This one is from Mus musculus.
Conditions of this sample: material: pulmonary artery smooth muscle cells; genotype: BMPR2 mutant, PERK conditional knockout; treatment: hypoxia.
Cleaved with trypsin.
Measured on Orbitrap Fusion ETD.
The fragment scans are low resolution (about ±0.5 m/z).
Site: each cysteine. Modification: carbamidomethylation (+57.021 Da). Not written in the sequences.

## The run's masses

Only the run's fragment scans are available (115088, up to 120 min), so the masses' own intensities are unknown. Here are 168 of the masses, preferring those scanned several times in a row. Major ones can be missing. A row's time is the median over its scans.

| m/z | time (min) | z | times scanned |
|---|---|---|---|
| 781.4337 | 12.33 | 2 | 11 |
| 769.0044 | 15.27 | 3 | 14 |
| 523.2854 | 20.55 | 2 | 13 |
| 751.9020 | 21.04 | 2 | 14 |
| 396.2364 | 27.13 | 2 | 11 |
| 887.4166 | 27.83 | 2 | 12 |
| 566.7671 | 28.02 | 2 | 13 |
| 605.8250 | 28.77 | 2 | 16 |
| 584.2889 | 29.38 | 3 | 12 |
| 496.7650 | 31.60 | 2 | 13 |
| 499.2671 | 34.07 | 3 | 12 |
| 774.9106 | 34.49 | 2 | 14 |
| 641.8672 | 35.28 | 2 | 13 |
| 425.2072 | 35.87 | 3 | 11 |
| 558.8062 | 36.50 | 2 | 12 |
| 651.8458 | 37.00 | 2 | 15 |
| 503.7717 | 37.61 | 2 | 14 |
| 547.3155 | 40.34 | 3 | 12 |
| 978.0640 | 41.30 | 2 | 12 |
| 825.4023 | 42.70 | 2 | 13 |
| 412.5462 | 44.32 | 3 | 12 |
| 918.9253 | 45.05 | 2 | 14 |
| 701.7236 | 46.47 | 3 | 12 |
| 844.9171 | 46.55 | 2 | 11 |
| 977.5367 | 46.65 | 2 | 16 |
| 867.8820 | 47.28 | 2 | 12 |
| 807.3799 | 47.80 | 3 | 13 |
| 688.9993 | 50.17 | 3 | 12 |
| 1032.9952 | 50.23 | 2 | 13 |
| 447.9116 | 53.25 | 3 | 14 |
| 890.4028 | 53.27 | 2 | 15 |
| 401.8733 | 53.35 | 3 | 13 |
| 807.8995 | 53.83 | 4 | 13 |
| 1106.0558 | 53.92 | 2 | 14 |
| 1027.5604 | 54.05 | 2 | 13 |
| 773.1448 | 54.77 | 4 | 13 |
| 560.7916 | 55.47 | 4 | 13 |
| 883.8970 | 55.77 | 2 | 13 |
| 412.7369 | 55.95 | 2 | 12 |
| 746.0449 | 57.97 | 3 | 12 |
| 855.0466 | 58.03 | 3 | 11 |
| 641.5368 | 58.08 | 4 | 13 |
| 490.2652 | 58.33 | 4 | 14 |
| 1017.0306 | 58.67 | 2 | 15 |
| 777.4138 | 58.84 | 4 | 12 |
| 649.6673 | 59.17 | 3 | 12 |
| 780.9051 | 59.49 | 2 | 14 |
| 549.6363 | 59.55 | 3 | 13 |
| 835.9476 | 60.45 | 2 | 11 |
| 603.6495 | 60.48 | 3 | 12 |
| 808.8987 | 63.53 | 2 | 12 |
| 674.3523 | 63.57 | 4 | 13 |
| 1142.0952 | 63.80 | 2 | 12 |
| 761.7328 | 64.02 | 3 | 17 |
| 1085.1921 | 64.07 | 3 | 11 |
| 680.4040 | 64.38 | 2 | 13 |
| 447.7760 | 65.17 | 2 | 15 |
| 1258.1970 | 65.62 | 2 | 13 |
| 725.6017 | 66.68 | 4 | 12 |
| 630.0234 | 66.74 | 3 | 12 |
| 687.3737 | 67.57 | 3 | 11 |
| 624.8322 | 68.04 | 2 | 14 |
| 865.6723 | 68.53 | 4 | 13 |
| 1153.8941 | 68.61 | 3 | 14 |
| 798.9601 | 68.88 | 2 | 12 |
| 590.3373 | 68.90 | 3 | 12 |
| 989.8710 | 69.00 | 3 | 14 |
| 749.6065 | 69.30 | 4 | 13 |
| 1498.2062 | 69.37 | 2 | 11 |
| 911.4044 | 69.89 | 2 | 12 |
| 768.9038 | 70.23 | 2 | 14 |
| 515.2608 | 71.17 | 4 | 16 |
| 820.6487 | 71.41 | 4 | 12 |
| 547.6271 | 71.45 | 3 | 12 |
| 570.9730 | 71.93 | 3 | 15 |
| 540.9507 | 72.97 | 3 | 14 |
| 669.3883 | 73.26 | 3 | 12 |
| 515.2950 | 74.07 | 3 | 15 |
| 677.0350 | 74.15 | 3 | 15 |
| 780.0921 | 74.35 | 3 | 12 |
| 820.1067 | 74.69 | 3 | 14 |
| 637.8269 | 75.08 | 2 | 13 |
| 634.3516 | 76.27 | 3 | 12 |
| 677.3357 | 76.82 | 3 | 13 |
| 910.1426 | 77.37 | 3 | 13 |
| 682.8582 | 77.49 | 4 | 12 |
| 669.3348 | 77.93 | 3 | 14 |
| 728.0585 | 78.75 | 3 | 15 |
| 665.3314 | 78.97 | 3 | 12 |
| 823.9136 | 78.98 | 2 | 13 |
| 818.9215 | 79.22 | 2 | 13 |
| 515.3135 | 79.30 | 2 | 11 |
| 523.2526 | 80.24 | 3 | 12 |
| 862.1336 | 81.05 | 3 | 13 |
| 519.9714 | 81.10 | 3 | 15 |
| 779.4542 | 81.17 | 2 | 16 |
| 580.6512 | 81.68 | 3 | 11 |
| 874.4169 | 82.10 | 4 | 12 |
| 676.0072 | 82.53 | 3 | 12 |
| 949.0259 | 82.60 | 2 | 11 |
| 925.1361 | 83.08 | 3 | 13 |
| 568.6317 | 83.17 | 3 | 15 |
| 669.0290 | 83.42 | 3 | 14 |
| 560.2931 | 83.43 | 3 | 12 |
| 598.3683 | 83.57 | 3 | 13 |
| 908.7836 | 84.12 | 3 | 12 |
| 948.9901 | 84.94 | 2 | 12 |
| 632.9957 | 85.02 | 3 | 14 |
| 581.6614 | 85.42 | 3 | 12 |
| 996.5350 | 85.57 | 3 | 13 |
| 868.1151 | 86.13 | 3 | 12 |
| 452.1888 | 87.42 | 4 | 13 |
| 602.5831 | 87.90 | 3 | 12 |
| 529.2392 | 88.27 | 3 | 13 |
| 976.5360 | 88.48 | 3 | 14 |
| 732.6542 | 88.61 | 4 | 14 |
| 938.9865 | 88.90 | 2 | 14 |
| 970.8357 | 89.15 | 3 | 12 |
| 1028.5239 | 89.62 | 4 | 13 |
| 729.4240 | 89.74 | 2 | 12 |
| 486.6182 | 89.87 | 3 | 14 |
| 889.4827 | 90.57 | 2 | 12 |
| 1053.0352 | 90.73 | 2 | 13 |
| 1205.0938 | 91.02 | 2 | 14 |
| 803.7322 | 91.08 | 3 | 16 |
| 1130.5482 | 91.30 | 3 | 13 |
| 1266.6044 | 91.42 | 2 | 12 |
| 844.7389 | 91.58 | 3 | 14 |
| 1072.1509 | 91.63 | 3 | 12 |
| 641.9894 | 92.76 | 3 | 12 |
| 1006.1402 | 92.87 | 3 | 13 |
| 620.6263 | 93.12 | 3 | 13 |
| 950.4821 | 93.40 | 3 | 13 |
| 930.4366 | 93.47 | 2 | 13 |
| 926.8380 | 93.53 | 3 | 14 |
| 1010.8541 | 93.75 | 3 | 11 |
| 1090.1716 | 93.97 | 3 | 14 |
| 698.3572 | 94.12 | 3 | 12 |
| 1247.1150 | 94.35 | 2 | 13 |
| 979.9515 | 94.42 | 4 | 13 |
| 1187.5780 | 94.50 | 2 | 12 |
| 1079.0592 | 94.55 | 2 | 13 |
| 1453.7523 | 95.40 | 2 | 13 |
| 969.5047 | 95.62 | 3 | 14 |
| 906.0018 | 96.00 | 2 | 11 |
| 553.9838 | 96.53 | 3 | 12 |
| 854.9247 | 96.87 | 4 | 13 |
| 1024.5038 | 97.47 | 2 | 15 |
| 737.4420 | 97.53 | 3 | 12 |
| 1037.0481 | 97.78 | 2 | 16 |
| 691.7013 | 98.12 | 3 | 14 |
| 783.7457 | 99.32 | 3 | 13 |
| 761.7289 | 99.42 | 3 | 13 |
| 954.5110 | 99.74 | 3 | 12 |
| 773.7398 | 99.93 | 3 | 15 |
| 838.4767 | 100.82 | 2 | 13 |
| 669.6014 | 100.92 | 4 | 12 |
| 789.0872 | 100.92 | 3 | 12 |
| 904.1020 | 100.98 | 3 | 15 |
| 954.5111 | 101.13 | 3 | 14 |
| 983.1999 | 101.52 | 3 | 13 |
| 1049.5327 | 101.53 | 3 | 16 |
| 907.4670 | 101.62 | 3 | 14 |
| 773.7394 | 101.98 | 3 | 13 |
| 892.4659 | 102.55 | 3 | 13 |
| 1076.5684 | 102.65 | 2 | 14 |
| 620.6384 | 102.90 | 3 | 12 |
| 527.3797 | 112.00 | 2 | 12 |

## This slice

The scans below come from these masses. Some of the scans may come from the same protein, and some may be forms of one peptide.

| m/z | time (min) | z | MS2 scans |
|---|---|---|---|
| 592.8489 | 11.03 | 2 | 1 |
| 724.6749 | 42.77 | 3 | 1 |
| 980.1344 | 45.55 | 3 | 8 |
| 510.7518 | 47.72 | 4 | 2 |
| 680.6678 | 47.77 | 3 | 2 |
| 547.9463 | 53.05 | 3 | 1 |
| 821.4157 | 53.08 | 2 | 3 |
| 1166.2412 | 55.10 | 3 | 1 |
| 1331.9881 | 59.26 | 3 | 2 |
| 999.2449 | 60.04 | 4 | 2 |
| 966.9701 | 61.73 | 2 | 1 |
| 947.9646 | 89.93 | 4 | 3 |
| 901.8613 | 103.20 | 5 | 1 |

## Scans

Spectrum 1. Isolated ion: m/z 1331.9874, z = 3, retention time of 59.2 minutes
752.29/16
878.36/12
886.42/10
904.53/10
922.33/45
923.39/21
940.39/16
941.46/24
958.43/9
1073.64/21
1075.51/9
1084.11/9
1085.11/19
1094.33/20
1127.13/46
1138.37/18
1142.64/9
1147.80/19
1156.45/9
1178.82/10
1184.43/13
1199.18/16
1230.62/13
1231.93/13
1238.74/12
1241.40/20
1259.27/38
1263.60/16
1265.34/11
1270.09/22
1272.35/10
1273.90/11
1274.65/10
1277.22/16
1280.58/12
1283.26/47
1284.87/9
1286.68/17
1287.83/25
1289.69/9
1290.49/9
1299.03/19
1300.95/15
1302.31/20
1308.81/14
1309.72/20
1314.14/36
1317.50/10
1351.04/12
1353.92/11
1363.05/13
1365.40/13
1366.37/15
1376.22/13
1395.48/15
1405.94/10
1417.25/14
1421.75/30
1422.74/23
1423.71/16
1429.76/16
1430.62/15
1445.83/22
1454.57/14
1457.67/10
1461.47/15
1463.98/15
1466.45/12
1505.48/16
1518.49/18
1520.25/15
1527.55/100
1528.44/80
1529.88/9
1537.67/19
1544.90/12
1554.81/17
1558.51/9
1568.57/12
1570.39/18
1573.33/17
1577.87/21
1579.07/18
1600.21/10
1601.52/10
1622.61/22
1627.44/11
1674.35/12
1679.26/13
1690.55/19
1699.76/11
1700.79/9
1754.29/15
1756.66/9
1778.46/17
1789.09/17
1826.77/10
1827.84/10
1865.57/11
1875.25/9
Fragment matches: nothing assigned
Leading candidate: no confident match

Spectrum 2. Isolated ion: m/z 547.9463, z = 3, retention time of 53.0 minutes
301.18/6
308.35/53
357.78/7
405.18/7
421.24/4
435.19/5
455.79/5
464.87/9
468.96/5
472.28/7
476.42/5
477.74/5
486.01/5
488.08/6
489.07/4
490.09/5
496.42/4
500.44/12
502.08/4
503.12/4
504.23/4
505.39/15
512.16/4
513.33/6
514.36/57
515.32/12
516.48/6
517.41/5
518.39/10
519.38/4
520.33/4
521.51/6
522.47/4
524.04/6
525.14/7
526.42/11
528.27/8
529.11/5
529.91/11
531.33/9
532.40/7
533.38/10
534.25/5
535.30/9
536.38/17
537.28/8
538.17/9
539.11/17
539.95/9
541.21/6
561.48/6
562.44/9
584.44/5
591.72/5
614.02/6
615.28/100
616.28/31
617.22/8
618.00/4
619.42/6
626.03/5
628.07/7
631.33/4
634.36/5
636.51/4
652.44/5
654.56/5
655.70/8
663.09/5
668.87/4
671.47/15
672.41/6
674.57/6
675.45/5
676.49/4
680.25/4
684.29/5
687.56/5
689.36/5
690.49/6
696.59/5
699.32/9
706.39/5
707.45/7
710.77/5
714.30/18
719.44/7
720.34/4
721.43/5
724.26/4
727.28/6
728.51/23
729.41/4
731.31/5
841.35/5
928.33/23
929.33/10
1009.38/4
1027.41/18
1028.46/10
Fragment matches:
mz,ion
405.18,y3+ +ETR
615.28,y5+ +PL
308.35,y5++
714.30,y6+ +V
529.91,y9++ +DTQ
671.47,y11++ +PW
728.51,y12++ +N
301.18,b3+ +SVN
699.32,b6+ +PWD
928.33,b8+ +TQ
464.87,b8++
1027.41,b9+ +V
514.36,b9++
505.39,b9-H2O++
616.28,y5+ iso1
929.33,b8+ iso1
1028.46,b9+ iso1
Leading candidate: SVNPWDTQVPLETR (99%)
Protein: Leukocyte immunoglobulin-like receptor subfamily B member 4A (Lilrb4a, Q64281)

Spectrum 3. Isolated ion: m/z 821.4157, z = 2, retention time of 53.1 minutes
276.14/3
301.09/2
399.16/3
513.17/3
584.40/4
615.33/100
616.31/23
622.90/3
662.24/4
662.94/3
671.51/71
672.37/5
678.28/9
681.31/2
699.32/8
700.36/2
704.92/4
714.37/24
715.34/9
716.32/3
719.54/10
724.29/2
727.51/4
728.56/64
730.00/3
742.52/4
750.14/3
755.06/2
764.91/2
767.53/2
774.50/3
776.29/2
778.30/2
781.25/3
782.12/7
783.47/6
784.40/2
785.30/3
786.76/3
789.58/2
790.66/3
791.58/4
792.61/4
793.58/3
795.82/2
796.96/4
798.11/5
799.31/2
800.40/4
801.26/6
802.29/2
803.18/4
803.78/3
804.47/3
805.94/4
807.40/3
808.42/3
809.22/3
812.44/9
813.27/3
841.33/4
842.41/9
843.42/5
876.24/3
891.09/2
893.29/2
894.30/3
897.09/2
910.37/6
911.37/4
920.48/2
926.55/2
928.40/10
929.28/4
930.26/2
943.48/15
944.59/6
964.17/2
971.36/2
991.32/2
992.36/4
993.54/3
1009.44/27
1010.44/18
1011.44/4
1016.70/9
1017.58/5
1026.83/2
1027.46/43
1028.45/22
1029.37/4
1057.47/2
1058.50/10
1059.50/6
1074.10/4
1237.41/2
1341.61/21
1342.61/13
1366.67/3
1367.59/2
The same neutral mass as scan 2, at another charge and at about the same time. The peaks in common include that scan's b3+, b6+, b8+, b9+, y5+, y6+, y11++ and y12++.
Fragment matches:
mz,ion
276.14,y2+ +TR
615.33,y5+ +PLE
714.37,y6+ +V
842.41,y7+ +Q
943.48,y8+ +T
1058.50,y9+ +D
1341.61,y11+ +PW
671.51,y11++
728.56,y12++ +N
301.09,b3+ +SVN
699.32,b6+ +PWD
800.40,b7+ +T
928.40,b8+ +Q
1027.46,b9+ +V
1366.67,b12+ +PLE
719.54,y12-H2O++
681.31,b6-H2O+
910.37,b8-H2O+
1009.44,b9-H2O+
812.44,precursor-H2O++
616.31,y5+ iso1
700.36,b6+ iso1
715.34,y6+ iso1
843.42,y7+ iso1
929.28,b8+ iso1
944.59,y8+ iso1
1028.45,b9+ iso1
1059.50,y9+ iso1
1342.61,y11+ iso1
1367.59,b12+ iso1
Leading candidate: SVNPWDTQVPLETR (99%)
Protein: Leukocyte immunoglobulin-like receptor subfamily B member 4A (Lilrb4a, Q64281)

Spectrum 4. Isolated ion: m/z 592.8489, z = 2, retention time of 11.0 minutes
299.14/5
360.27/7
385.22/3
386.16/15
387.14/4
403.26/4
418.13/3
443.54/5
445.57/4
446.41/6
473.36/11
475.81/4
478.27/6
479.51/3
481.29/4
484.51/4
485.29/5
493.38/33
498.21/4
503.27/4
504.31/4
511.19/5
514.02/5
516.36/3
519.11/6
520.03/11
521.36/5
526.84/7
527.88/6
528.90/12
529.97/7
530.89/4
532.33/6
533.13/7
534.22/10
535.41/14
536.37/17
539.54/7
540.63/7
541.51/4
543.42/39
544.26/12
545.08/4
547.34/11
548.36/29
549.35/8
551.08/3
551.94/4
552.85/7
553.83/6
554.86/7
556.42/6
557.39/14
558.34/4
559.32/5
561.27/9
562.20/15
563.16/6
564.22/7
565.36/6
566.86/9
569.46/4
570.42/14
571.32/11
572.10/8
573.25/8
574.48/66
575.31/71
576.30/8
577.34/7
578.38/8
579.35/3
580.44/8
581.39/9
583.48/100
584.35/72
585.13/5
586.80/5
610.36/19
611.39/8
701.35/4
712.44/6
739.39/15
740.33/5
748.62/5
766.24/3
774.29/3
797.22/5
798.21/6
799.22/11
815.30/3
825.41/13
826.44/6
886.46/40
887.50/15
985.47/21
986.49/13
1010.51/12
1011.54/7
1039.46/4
Fragment matches:
mz,ion
360.27,y3+ +GKR
473.36,y4+ +I
610.36,y5+ +H
739.39,y6+ +E
886.46,y7+ +F
985.47,y8+ +V
493.38,y8++
299.14,b3+ +AKV
575.31,b5+ +FE
712.44,b6+ +H
825.41,b7+ +I
1010.51,b9+ +GK
547.34,a5+
557.39,y9++ or b5-H2O+
583.48,precursor-H2O++
576.30,b5+ iso1
611.39,y5+ iso1
740.33,y6+ iso1
826.44,b7+ iso1
887.50,y7+ iso1
986.49,y8+ iso1
1011.54,b9+ iso1
Leading candidate: AKVFEHIGKR (99%)
Protein: Catalase (Cat, P24270)

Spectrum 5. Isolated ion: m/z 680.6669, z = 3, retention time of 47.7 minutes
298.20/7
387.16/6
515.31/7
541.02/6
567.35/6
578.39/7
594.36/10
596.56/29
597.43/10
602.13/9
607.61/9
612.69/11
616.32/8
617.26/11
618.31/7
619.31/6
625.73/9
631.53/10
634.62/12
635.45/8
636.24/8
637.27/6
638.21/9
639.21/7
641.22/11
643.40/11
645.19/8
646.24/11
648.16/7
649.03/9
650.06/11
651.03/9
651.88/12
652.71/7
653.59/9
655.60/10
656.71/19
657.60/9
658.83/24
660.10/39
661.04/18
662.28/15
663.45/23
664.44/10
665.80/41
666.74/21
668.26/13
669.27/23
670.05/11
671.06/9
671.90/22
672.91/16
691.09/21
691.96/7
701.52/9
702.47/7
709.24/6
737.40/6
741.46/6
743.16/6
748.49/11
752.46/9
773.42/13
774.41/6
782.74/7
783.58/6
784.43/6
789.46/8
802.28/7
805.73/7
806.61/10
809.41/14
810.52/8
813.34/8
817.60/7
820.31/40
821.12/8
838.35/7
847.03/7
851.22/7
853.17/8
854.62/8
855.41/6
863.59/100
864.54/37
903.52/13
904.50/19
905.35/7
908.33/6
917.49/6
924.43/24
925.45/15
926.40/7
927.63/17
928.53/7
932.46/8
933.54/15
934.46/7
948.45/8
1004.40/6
Fragment matches:
mz,ion
515.31,y4+
809.41,y6+ +MY
924.43,y7+ +D
634.62,y10++ +SQK
691.09,y11++ +I
748.49,y12++ +D
863.59,y14++ +DD
927.63,y15++ +K
660.10,b5+
773.42,b6+ +I
616.32,b10++
820.31,b13++ +MYN
933.54,b15++ +II
661.04,b5+ iso1
774.41,b6+ iso1
810.52,y6+ iso1
925.45,y7+ iso1
Leading candidate: WKDDDISQKDMYNIIR (99%)
Protein: Holocytochrome c-type synthase (Hccs, P53702)

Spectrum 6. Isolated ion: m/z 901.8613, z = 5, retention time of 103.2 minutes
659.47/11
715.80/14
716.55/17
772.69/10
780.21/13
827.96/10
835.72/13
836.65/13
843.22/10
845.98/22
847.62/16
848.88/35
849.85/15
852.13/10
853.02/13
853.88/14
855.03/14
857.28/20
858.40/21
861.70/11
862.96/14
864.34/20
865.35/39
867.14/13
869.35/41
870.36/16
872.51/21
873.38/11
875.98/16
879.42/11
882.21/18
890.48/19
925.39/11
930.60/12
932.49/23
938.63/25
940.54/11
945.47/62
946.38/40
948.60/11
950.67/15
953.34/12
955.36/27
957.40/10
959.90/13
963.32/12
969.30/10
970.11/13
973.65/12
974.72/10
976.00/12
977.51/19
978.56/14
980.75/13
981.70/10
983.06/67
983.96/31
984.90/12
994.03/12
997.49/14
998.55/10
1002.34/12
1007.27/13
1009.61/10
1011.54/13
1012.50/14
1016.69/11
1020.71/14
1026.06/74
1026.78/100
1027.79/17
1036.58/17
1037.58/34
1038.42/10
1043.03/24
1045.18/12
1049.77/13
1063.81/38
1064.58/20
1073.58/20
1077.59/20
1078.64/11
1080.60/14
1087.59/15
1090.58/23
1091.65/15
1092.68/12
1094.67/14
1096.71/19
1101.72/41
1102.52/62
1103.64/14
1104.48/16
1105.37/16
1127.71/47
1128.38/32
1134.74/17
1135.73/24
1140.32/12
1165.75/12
Fragment matches: nothing assigned
Leading candidate: none found

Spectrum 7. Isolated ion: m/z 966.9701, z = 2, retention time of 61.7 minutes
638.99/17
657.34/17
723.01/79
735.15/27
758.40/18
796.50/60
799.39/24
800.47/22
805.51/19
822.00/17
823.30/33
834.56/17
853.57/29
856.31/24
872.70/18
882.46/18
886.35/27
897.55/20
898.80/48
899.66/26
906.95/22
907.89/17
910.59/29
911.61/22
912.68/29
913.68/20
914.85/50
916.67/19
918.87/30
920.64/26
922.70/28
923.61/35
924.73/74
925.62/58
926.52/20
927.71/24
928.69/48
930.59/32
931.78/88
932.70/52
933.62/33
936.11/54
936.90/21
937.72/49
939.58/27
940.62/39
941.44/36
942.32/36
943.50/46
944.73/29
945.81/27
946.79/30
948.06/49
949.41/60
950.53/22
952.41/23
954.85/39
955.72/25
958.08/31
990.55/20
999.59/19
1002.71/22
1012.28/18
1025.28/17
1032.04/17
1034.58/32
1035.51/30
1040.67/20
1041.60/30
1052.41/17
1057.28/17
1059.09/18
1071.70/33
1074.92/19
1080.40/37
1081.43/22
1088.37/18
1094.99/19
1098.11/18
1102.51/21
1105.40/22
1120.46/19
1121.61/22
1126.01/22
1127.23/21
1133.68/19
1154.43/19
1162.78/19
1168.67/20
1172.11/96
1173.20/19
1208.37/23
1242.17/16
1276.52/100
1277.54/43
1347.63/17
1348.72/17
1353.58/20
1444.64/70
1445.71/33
Fragment matches:
mz,ion
1080.40,y9+
1276.52,y11+ +PV
1347.63,y12+ +A
1444.64,y13+ +P
723.01,y13++
796.50,y14++ +F
910.59,y16++ +LD
657.34,b6+
853.57,b8+ +PV
958.08,precursor-H2O++
1081.43,y9+ iso1
1277.54,y11+ iso1
1348.72,y12+ iso1
1445.71,y13+ iso1
Leading candidate: LLDFPAPVCAQEGLSCR (90%)
Protein: Interleukin-17 receptor A (Il17ra, Q60943)

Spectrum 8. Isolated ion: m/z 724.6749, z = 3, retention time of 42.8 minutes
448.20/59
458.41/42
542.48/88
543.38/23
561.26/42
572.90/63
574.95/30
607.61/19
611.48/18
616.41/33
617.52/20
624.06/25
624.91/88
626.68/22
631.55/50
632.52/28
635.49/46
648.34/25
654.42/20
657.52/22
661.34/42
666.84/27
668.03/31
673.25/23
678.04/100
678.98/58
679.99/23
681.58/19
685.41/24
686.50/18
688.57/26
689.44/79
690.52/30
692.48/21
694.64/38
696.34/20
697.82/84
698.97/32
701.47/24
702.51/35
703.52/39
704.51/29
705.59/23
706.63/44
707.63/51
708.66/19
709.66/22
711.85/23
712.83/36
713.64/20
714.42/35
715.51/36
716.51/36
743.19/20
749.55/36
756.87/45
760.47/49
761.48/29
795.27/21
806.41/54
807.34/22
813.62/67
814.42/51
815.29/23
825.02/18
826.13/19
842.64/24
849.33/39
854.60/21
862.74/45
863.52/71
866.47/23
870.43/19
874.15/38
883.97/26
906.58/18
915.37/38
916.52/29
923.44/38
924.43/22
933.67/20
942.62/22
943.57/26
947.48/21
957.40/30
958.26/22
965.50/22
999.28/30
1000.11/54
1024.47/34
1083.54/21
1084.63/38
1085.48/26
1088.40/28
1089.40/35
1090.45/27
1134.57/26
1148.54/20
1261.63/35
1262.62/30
Fragment matches:
mz,ion
561.26,y4+
689.44,y5+ +Q
760.47,y6+ +A
923.44,y7+ +Y
1024.47,y8+ +T
1148.54,b10+
574.95,b10++
448.20,b4+ or y3+
806.41,b7+ or b14++
690.52,y5+ iso1
761.48,y6+ iso1
924.43,y7+ iso1
Leading candidate: DTACKETQDVTYAQLCIR (99%)
Protein: Leukocyte immunoglobulin-like receptor subfamily B member 4A (Lilrb4a, Q64281)

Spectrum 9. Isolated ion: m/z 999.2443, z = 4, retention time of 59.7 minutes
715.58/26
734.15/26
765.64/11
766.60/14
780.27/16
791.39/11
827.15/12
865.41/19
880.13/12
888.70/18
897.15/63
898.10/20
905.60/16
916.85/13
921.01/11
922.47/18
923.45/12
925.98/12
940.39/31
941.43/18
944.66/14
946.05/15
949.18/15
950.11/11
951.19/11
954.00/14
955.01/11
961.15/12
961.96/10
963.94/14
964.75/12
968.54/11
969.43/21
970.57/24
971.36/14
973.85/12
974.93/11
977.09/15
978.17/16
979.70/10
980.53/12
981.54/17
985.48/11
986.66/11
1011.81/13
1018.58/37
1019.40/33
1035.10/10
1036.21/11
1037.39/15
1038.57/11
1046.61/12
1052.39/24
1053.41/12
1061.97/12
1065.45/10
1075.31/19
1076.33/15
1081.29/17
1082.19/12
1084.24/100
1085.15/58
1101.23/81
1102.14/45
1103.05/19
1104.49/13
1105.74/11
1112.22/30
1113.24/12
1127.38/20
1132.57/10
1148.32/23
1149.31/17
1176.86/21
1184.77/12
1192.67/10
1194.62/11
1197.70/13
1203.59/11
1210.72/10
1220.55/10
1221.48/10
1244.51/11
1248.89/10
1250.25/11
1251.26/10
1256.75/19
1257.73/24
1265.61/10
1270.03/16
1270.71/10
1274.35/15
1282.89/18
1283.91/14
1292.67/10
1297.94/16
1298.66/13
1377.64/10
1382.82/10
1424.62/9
Fragment matches:
mz,ion
1084.24,y19++
1148.32,y20++ +K
1197.70,y21++ +V
1018.58,y28+++
940.39,b9+
1037.39,b10+ +P
1292.67,b13+ +PSA
1382.82,b26++
1112.22,b31+++
941.43,b9+ iso1
1038.57,b10+ iso1
Leading candidate: LSLEGDHSTPPSAYGSVKPYTNFDAERDALNIETAVK isolated at M+1 (85%)
Protein: Annexin A2 (Anxa2, P07356)

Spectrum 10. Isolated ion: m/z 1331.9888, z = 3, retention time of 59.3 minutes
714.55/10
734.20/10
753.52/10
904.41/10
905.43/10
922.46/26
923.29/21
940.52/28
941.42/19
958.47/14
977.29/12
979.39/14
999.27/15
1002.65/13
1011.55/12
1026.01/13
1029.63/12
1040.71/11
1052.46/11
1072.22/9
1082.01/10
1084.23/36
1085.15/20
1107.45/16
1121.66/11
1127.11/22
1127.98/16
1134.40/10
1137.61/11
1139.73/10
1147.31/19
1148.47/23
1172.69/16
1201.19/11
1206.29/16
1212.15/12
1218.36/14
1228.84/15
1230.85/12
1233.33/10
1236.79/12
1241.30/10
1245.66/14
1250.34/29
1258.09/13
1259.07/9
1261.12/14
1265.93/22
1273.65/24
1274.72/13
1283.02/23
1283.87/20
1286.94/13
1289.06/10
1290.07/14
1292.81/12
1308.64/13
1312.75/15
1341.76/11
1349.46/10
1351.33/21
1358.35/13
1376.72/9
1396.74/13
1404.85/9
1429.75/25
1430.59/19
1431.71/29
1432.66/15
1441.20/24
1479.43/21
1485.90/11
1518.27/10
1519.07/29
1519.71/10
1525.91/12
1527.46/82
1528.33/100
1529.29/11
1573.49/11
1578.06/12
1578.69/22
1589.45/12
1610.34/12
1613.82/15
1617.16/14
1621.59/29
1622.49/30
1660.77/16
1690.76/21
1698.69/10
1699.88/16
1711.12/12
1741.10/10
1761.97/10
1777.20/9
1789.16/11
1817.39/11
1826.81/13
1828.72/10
Fragment matches:
mz,ion
958.47,y9+
1429.75,y13+
1084.23,y19++
1241.30,y22++ +SVK
1351.33,y24++ +YG
1527.46,y28++
1578.06,y29++ +T
1621.59,y30++ +S
1134.40,b11+
1698.69,b17+
1826.81,b18+ +K
1610.34,b30++
922.46,b9-H2O+ or b26+++
940.52,b9+ or y9-H2O+
1518.27,b28++ or y28-H2O++
1430.59,y13+ iso1
Leading candidate: LSLEGDHSTPPSAYGSVKPYTNFDAERDALNIETAVK isolated at M+1 (60%); LSLEGDHSTPPSAYGSVKPYTNFDAERDALN[Deamidated]IETAVK (15%); LSLEGDHSTPPSAYGSVKPYTN[Deamidated]FDAERDALNIETAVK (10%)
Protein: Annexin A2 (Anxa2, P07356)

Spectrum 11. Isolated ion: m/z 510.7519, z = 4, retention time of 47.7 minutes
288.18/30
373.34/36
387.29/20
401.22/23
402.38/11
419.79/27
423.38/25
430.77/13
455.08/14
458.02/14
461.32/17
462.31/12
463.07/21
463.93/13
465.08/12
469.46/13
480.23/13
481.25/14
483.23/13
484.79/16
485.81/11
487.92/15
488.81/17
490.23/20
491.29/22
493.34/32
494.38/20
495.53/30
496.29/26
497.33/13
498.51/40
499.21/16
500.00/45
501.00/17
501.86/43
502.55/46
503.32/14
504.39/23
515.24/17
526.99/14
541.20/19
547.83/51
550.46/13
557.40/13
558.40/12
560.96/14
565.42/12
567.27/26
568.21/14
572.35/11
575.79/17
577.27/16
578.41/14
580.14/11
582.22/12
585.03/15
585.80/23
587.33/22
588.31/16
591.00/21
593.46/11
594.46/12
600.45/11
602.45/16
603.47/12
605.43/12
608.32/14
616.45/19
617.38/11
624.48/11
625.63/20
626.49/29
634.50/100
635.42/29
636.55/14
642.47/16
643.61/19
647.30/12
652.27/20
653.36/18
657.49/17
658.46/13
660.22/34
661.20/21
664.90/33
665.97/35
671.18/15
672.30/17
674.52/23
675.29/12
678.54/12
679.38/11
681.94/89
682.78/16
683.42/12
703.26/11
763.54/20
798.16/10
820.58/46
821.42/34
The same neutral mass as scan 5, in a different charge state and at about the same time. Recurring here: scan 5's b5+, b10++, b13++, y4+ and y10++.
Fragment matches:
mz,ion
288.18,y2+ +IR
401.22,y3+ +I
515.24,y4+ +N
526.99,y8++
591.00,y9++ +Q
634.50,y10++ +S
660.22,b5+
616.45,b10++
681.94,b11++ +M
763.54,b12++ +Y
820.58,b13++ +N
Leading candidate: WKDDDISQKDMYNIIR (99%)
Protein: Holocytochrome c-type synthase (Hccs, P53702)

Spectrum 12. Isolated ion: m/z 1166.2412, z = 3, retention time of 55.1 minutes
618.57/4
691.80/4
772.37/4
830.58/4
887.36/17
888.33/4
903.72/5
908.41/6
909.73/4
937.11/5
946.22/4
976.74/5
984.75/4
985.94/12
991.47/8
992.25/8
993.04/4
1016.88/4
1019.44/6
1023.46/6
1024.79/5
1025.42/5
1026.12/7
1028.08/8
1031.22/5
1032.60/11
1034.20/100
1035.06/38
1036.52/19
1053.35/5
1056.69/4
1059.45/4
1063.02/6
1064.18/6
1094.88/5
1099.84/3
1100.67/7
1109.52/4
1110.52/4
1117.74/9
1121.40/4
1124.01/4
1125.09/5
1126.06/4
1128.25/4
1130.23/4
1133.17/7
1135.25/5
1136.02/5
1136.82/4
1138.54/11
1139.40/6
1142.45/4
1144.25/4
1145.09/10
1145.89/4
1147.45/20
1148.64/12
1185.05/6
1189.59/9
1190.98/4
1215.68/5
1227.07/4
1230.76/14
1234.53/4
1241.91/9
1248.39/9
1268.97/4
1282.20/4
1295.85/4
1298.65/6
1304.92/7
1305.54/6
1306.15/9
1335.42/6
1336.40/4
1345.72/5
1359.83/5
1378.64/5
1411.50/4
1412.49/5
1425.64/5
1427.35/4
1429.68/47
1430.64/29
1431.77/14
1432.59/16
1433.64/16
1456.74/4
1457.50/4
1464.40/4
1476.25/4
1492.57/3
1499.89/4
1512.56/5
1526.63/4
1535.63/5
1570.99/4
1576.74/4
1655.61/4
Fragment matches:
mz,ion
908.41,y8+
1036.52,y9+ +Q
1248.39,y11+ +PD
1432.59,y13+ +PS
985.94,y18++
1034.20,y19++ +P
772.37,b7+
887.36,b8+ +D
1298.65,b12+
1429.68,b13+ +M
1526.63,b14+ +P
1032.60,b19++
1230.76,b23++
1147.45,y21-NH3++ or y21-H2O++
1430.64,b13+ iso1
1433.64,y13+ iso1
Leading candidate: AKDKESLDPSNLMPPPNQTPSPDQPFTLSTSR isolated at M+1 (85%)
Protein: Holocytochrome c-type synthase (Hccs, P53702)

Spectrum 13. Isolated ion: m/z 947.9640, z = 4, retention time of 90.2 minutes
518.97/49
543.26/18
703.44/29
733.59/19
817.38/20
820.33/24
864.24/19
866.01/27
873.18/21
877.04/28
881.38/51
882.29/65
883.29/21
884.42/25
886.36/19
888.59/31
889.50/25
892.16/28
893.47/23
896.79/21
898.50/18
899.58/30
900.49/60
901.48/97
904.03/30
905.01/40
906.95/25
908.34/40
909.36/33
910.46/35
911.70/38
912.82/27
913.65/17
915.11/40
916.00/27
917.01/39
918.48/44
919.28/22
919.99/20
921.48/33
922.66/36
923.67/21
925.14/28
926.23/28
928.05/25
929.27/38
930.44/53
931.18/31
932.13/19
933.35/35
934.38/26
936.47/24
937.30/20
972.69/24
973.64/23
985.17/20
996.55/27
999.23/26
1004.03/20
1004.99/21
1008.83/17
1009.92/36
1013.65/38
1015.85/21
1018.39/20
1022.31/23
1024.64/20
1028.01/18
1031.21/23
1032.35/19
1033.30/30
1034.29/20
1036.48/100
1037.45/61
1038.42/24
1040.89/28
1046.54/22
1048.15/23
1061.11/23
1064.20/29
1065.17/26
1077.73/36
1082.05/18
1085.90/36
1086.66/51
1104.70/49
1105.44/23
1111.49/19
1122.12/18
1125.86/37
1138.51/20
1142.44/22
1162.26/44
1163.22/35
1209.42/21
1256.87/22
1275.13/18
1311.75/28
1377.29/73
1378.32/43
Fragment matches:
mz,ion
543.26,y5+
1036.48,y10+
866.01,b15++
1031.21,b18++ +QMA
1104.70,b19++ +F
1162.26,b20++ +D
1037.45,y10+ iso1
Leading candidate: LVLNKNPVNYFAEVEQMAFDPSNMPPGIEPSPDK isolated at M+1 (20%); LVLNKNPVNYFAEVEQMAFDPSN[Deamidated]MPPGIEPSPDK (10%); LVLNKNPVNYFAEVEQ[Deamidated]MAFDPSNMPPGIEPSPDK (10%); LVLNKNPVN[Deamidated]YFAEVEQMAFDPSNMPPGIEPSPDK (5%)
Protein: Catalase (Cat, P24270), if the peptide is right

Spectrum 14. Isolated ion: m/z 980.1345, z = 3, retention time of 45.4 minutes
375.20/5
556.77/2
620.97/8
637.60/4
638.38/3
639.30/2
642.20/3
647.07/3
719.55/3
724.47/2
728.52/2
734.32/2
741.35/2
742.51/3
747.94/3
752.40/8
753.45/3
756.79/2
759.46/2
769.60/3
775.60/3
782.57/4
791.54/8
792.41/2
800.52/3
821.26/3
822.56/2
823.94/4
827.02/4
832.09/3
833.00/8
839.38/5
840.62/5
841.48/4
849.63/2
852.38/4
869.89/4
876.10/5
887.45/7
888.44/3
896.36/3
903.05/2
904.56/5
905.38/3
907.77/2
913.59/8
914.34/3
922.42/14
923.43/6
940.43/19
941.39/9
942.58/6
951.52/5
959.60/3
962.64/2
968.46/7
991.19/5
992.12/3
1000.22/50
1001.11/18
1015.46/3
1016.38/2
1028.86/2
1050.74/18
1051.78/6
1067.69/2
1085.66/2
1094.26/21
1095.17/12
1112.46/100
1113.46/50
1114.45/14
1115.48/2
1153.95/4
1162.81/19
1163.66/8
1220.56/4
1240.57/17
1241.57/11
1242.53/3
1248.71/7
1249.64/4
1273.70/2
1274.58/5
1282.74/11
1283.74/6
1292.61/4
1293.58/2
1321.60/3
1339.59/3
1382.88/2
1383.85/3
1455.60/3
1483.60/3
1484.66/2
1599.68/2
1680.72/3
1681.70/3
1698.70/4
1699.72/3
Fragment matches:
mz,ion
375.20,y3+ +AER
852.38,y7+
1015.46,y8+ +Y
1112.46,y9+ +P
1240.57,y10+ +K
1339.59,y11+ +V
1483.60,y13+ +GS
742.51,y13++
823.94,y14++ +Y
903.05,y16++ +SA
951.52,y17++ +P
1000.22,y18++ +P
1050.74,y19++ +T
1094.26,y20++ +S
1162.81,y21++ +H
1248.71,y23++ +GD
913.59,y25+++ +LE
752.40,b7+
839.38,b8+ +S
940.43,b9+ +T
1292.61,b13+
1455.60,b14+ +Y
728.52,b14++
756.79,b15++ +G
1599.68,b16+ +S
800.52,b16++
1698.70,b17+ +V
962.64,b19++ +KP
1282.74,b24++
1321.60,y11-H2O+
922.42,b9-H2O+ or b26+++
753.45,b7+ iso1
941.39,b9+ iso1
1016.38,y8+ iso1
1113.46,y9+ iso1
1241.57,y10+ iso1
1293.58,b13+ iso1
1484.66,y13+ iso1
1699.72,b17+ iso1
Leading candidate: LSLEGDHSTPPSAYGSVKPYTNFDAER (99%)
Protein: Annexin A2 (Anxa2, P07356)

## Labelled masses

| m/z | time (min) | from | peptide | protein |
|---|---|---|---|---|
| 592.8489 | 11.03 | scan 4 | AKVFEHIGKR | Cat |
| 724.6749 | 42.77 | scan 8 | DTACKETQDVTYAQLCIR | Lilrb4a |
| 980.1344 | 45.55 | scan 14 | LSLEGDHSTPPSAYGSVKPYTNFDAER | Anxa2 |
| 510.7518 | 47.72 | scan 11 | WKDDDISQKDMYNIIR | Hccs |
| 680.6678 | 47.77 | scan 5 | WKDDDISQKDMYNIIR | Hccs |
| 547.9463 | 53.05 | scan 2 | SVNPWDTQVPLETR | Lilrb4a |
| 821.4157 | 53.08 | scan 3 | SVNPWDTQVPLETR | Lilrb4a |
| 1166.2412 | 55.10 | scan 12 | AKDKESLDPSNLMPPPNQTPSPDQPFTLSTSR isolated at M+1 | Hccs |
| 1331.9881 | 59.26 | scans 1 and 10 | LSLEGDHSTPPSAYGSVKPYTNFDAERDALNIETAVK isolated at M+1 (modification uncertain) | Anxa2 |
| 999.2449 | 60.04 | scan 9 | LSLEGDHSTPPSAYGSVKPYTNFDAERDALNIETAVK isolated at M+1 | Anxa2 |
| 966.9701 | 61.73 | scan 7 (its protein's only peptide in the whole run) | LLDFPAPVCAQEGLSCR | Il17ra (rests on one peptide) |
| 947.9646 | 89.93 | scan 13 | LVLNKNPVNYFAEVEQMAFDPSNMPPGIEPSPDK isolated at M+1 (only a guess) | Cat, if the peptide is right |
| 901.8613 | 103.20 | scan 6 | unassigned | - |

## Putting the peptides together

- Scans 2, 3 and 8: 2 peptides of Leukocyte immunoglobulin-like receptor subfamily B member 4A (Lilrb4a, Q64281). These scans cover residues 65-78 and 311-328 of its 335 residues.
- Scans 5, 11 and 12: 2 peptides of Holocytochrome c-type synthase (Hccs, P53702). These scans cover residues 77-108 and 141-156 of its 272 residues.
- Scans 9, 10 and 14: 2 peptides of Annexin A2 (Anxa2, P07356). These scans cover residues 11-47 of its 339 residues.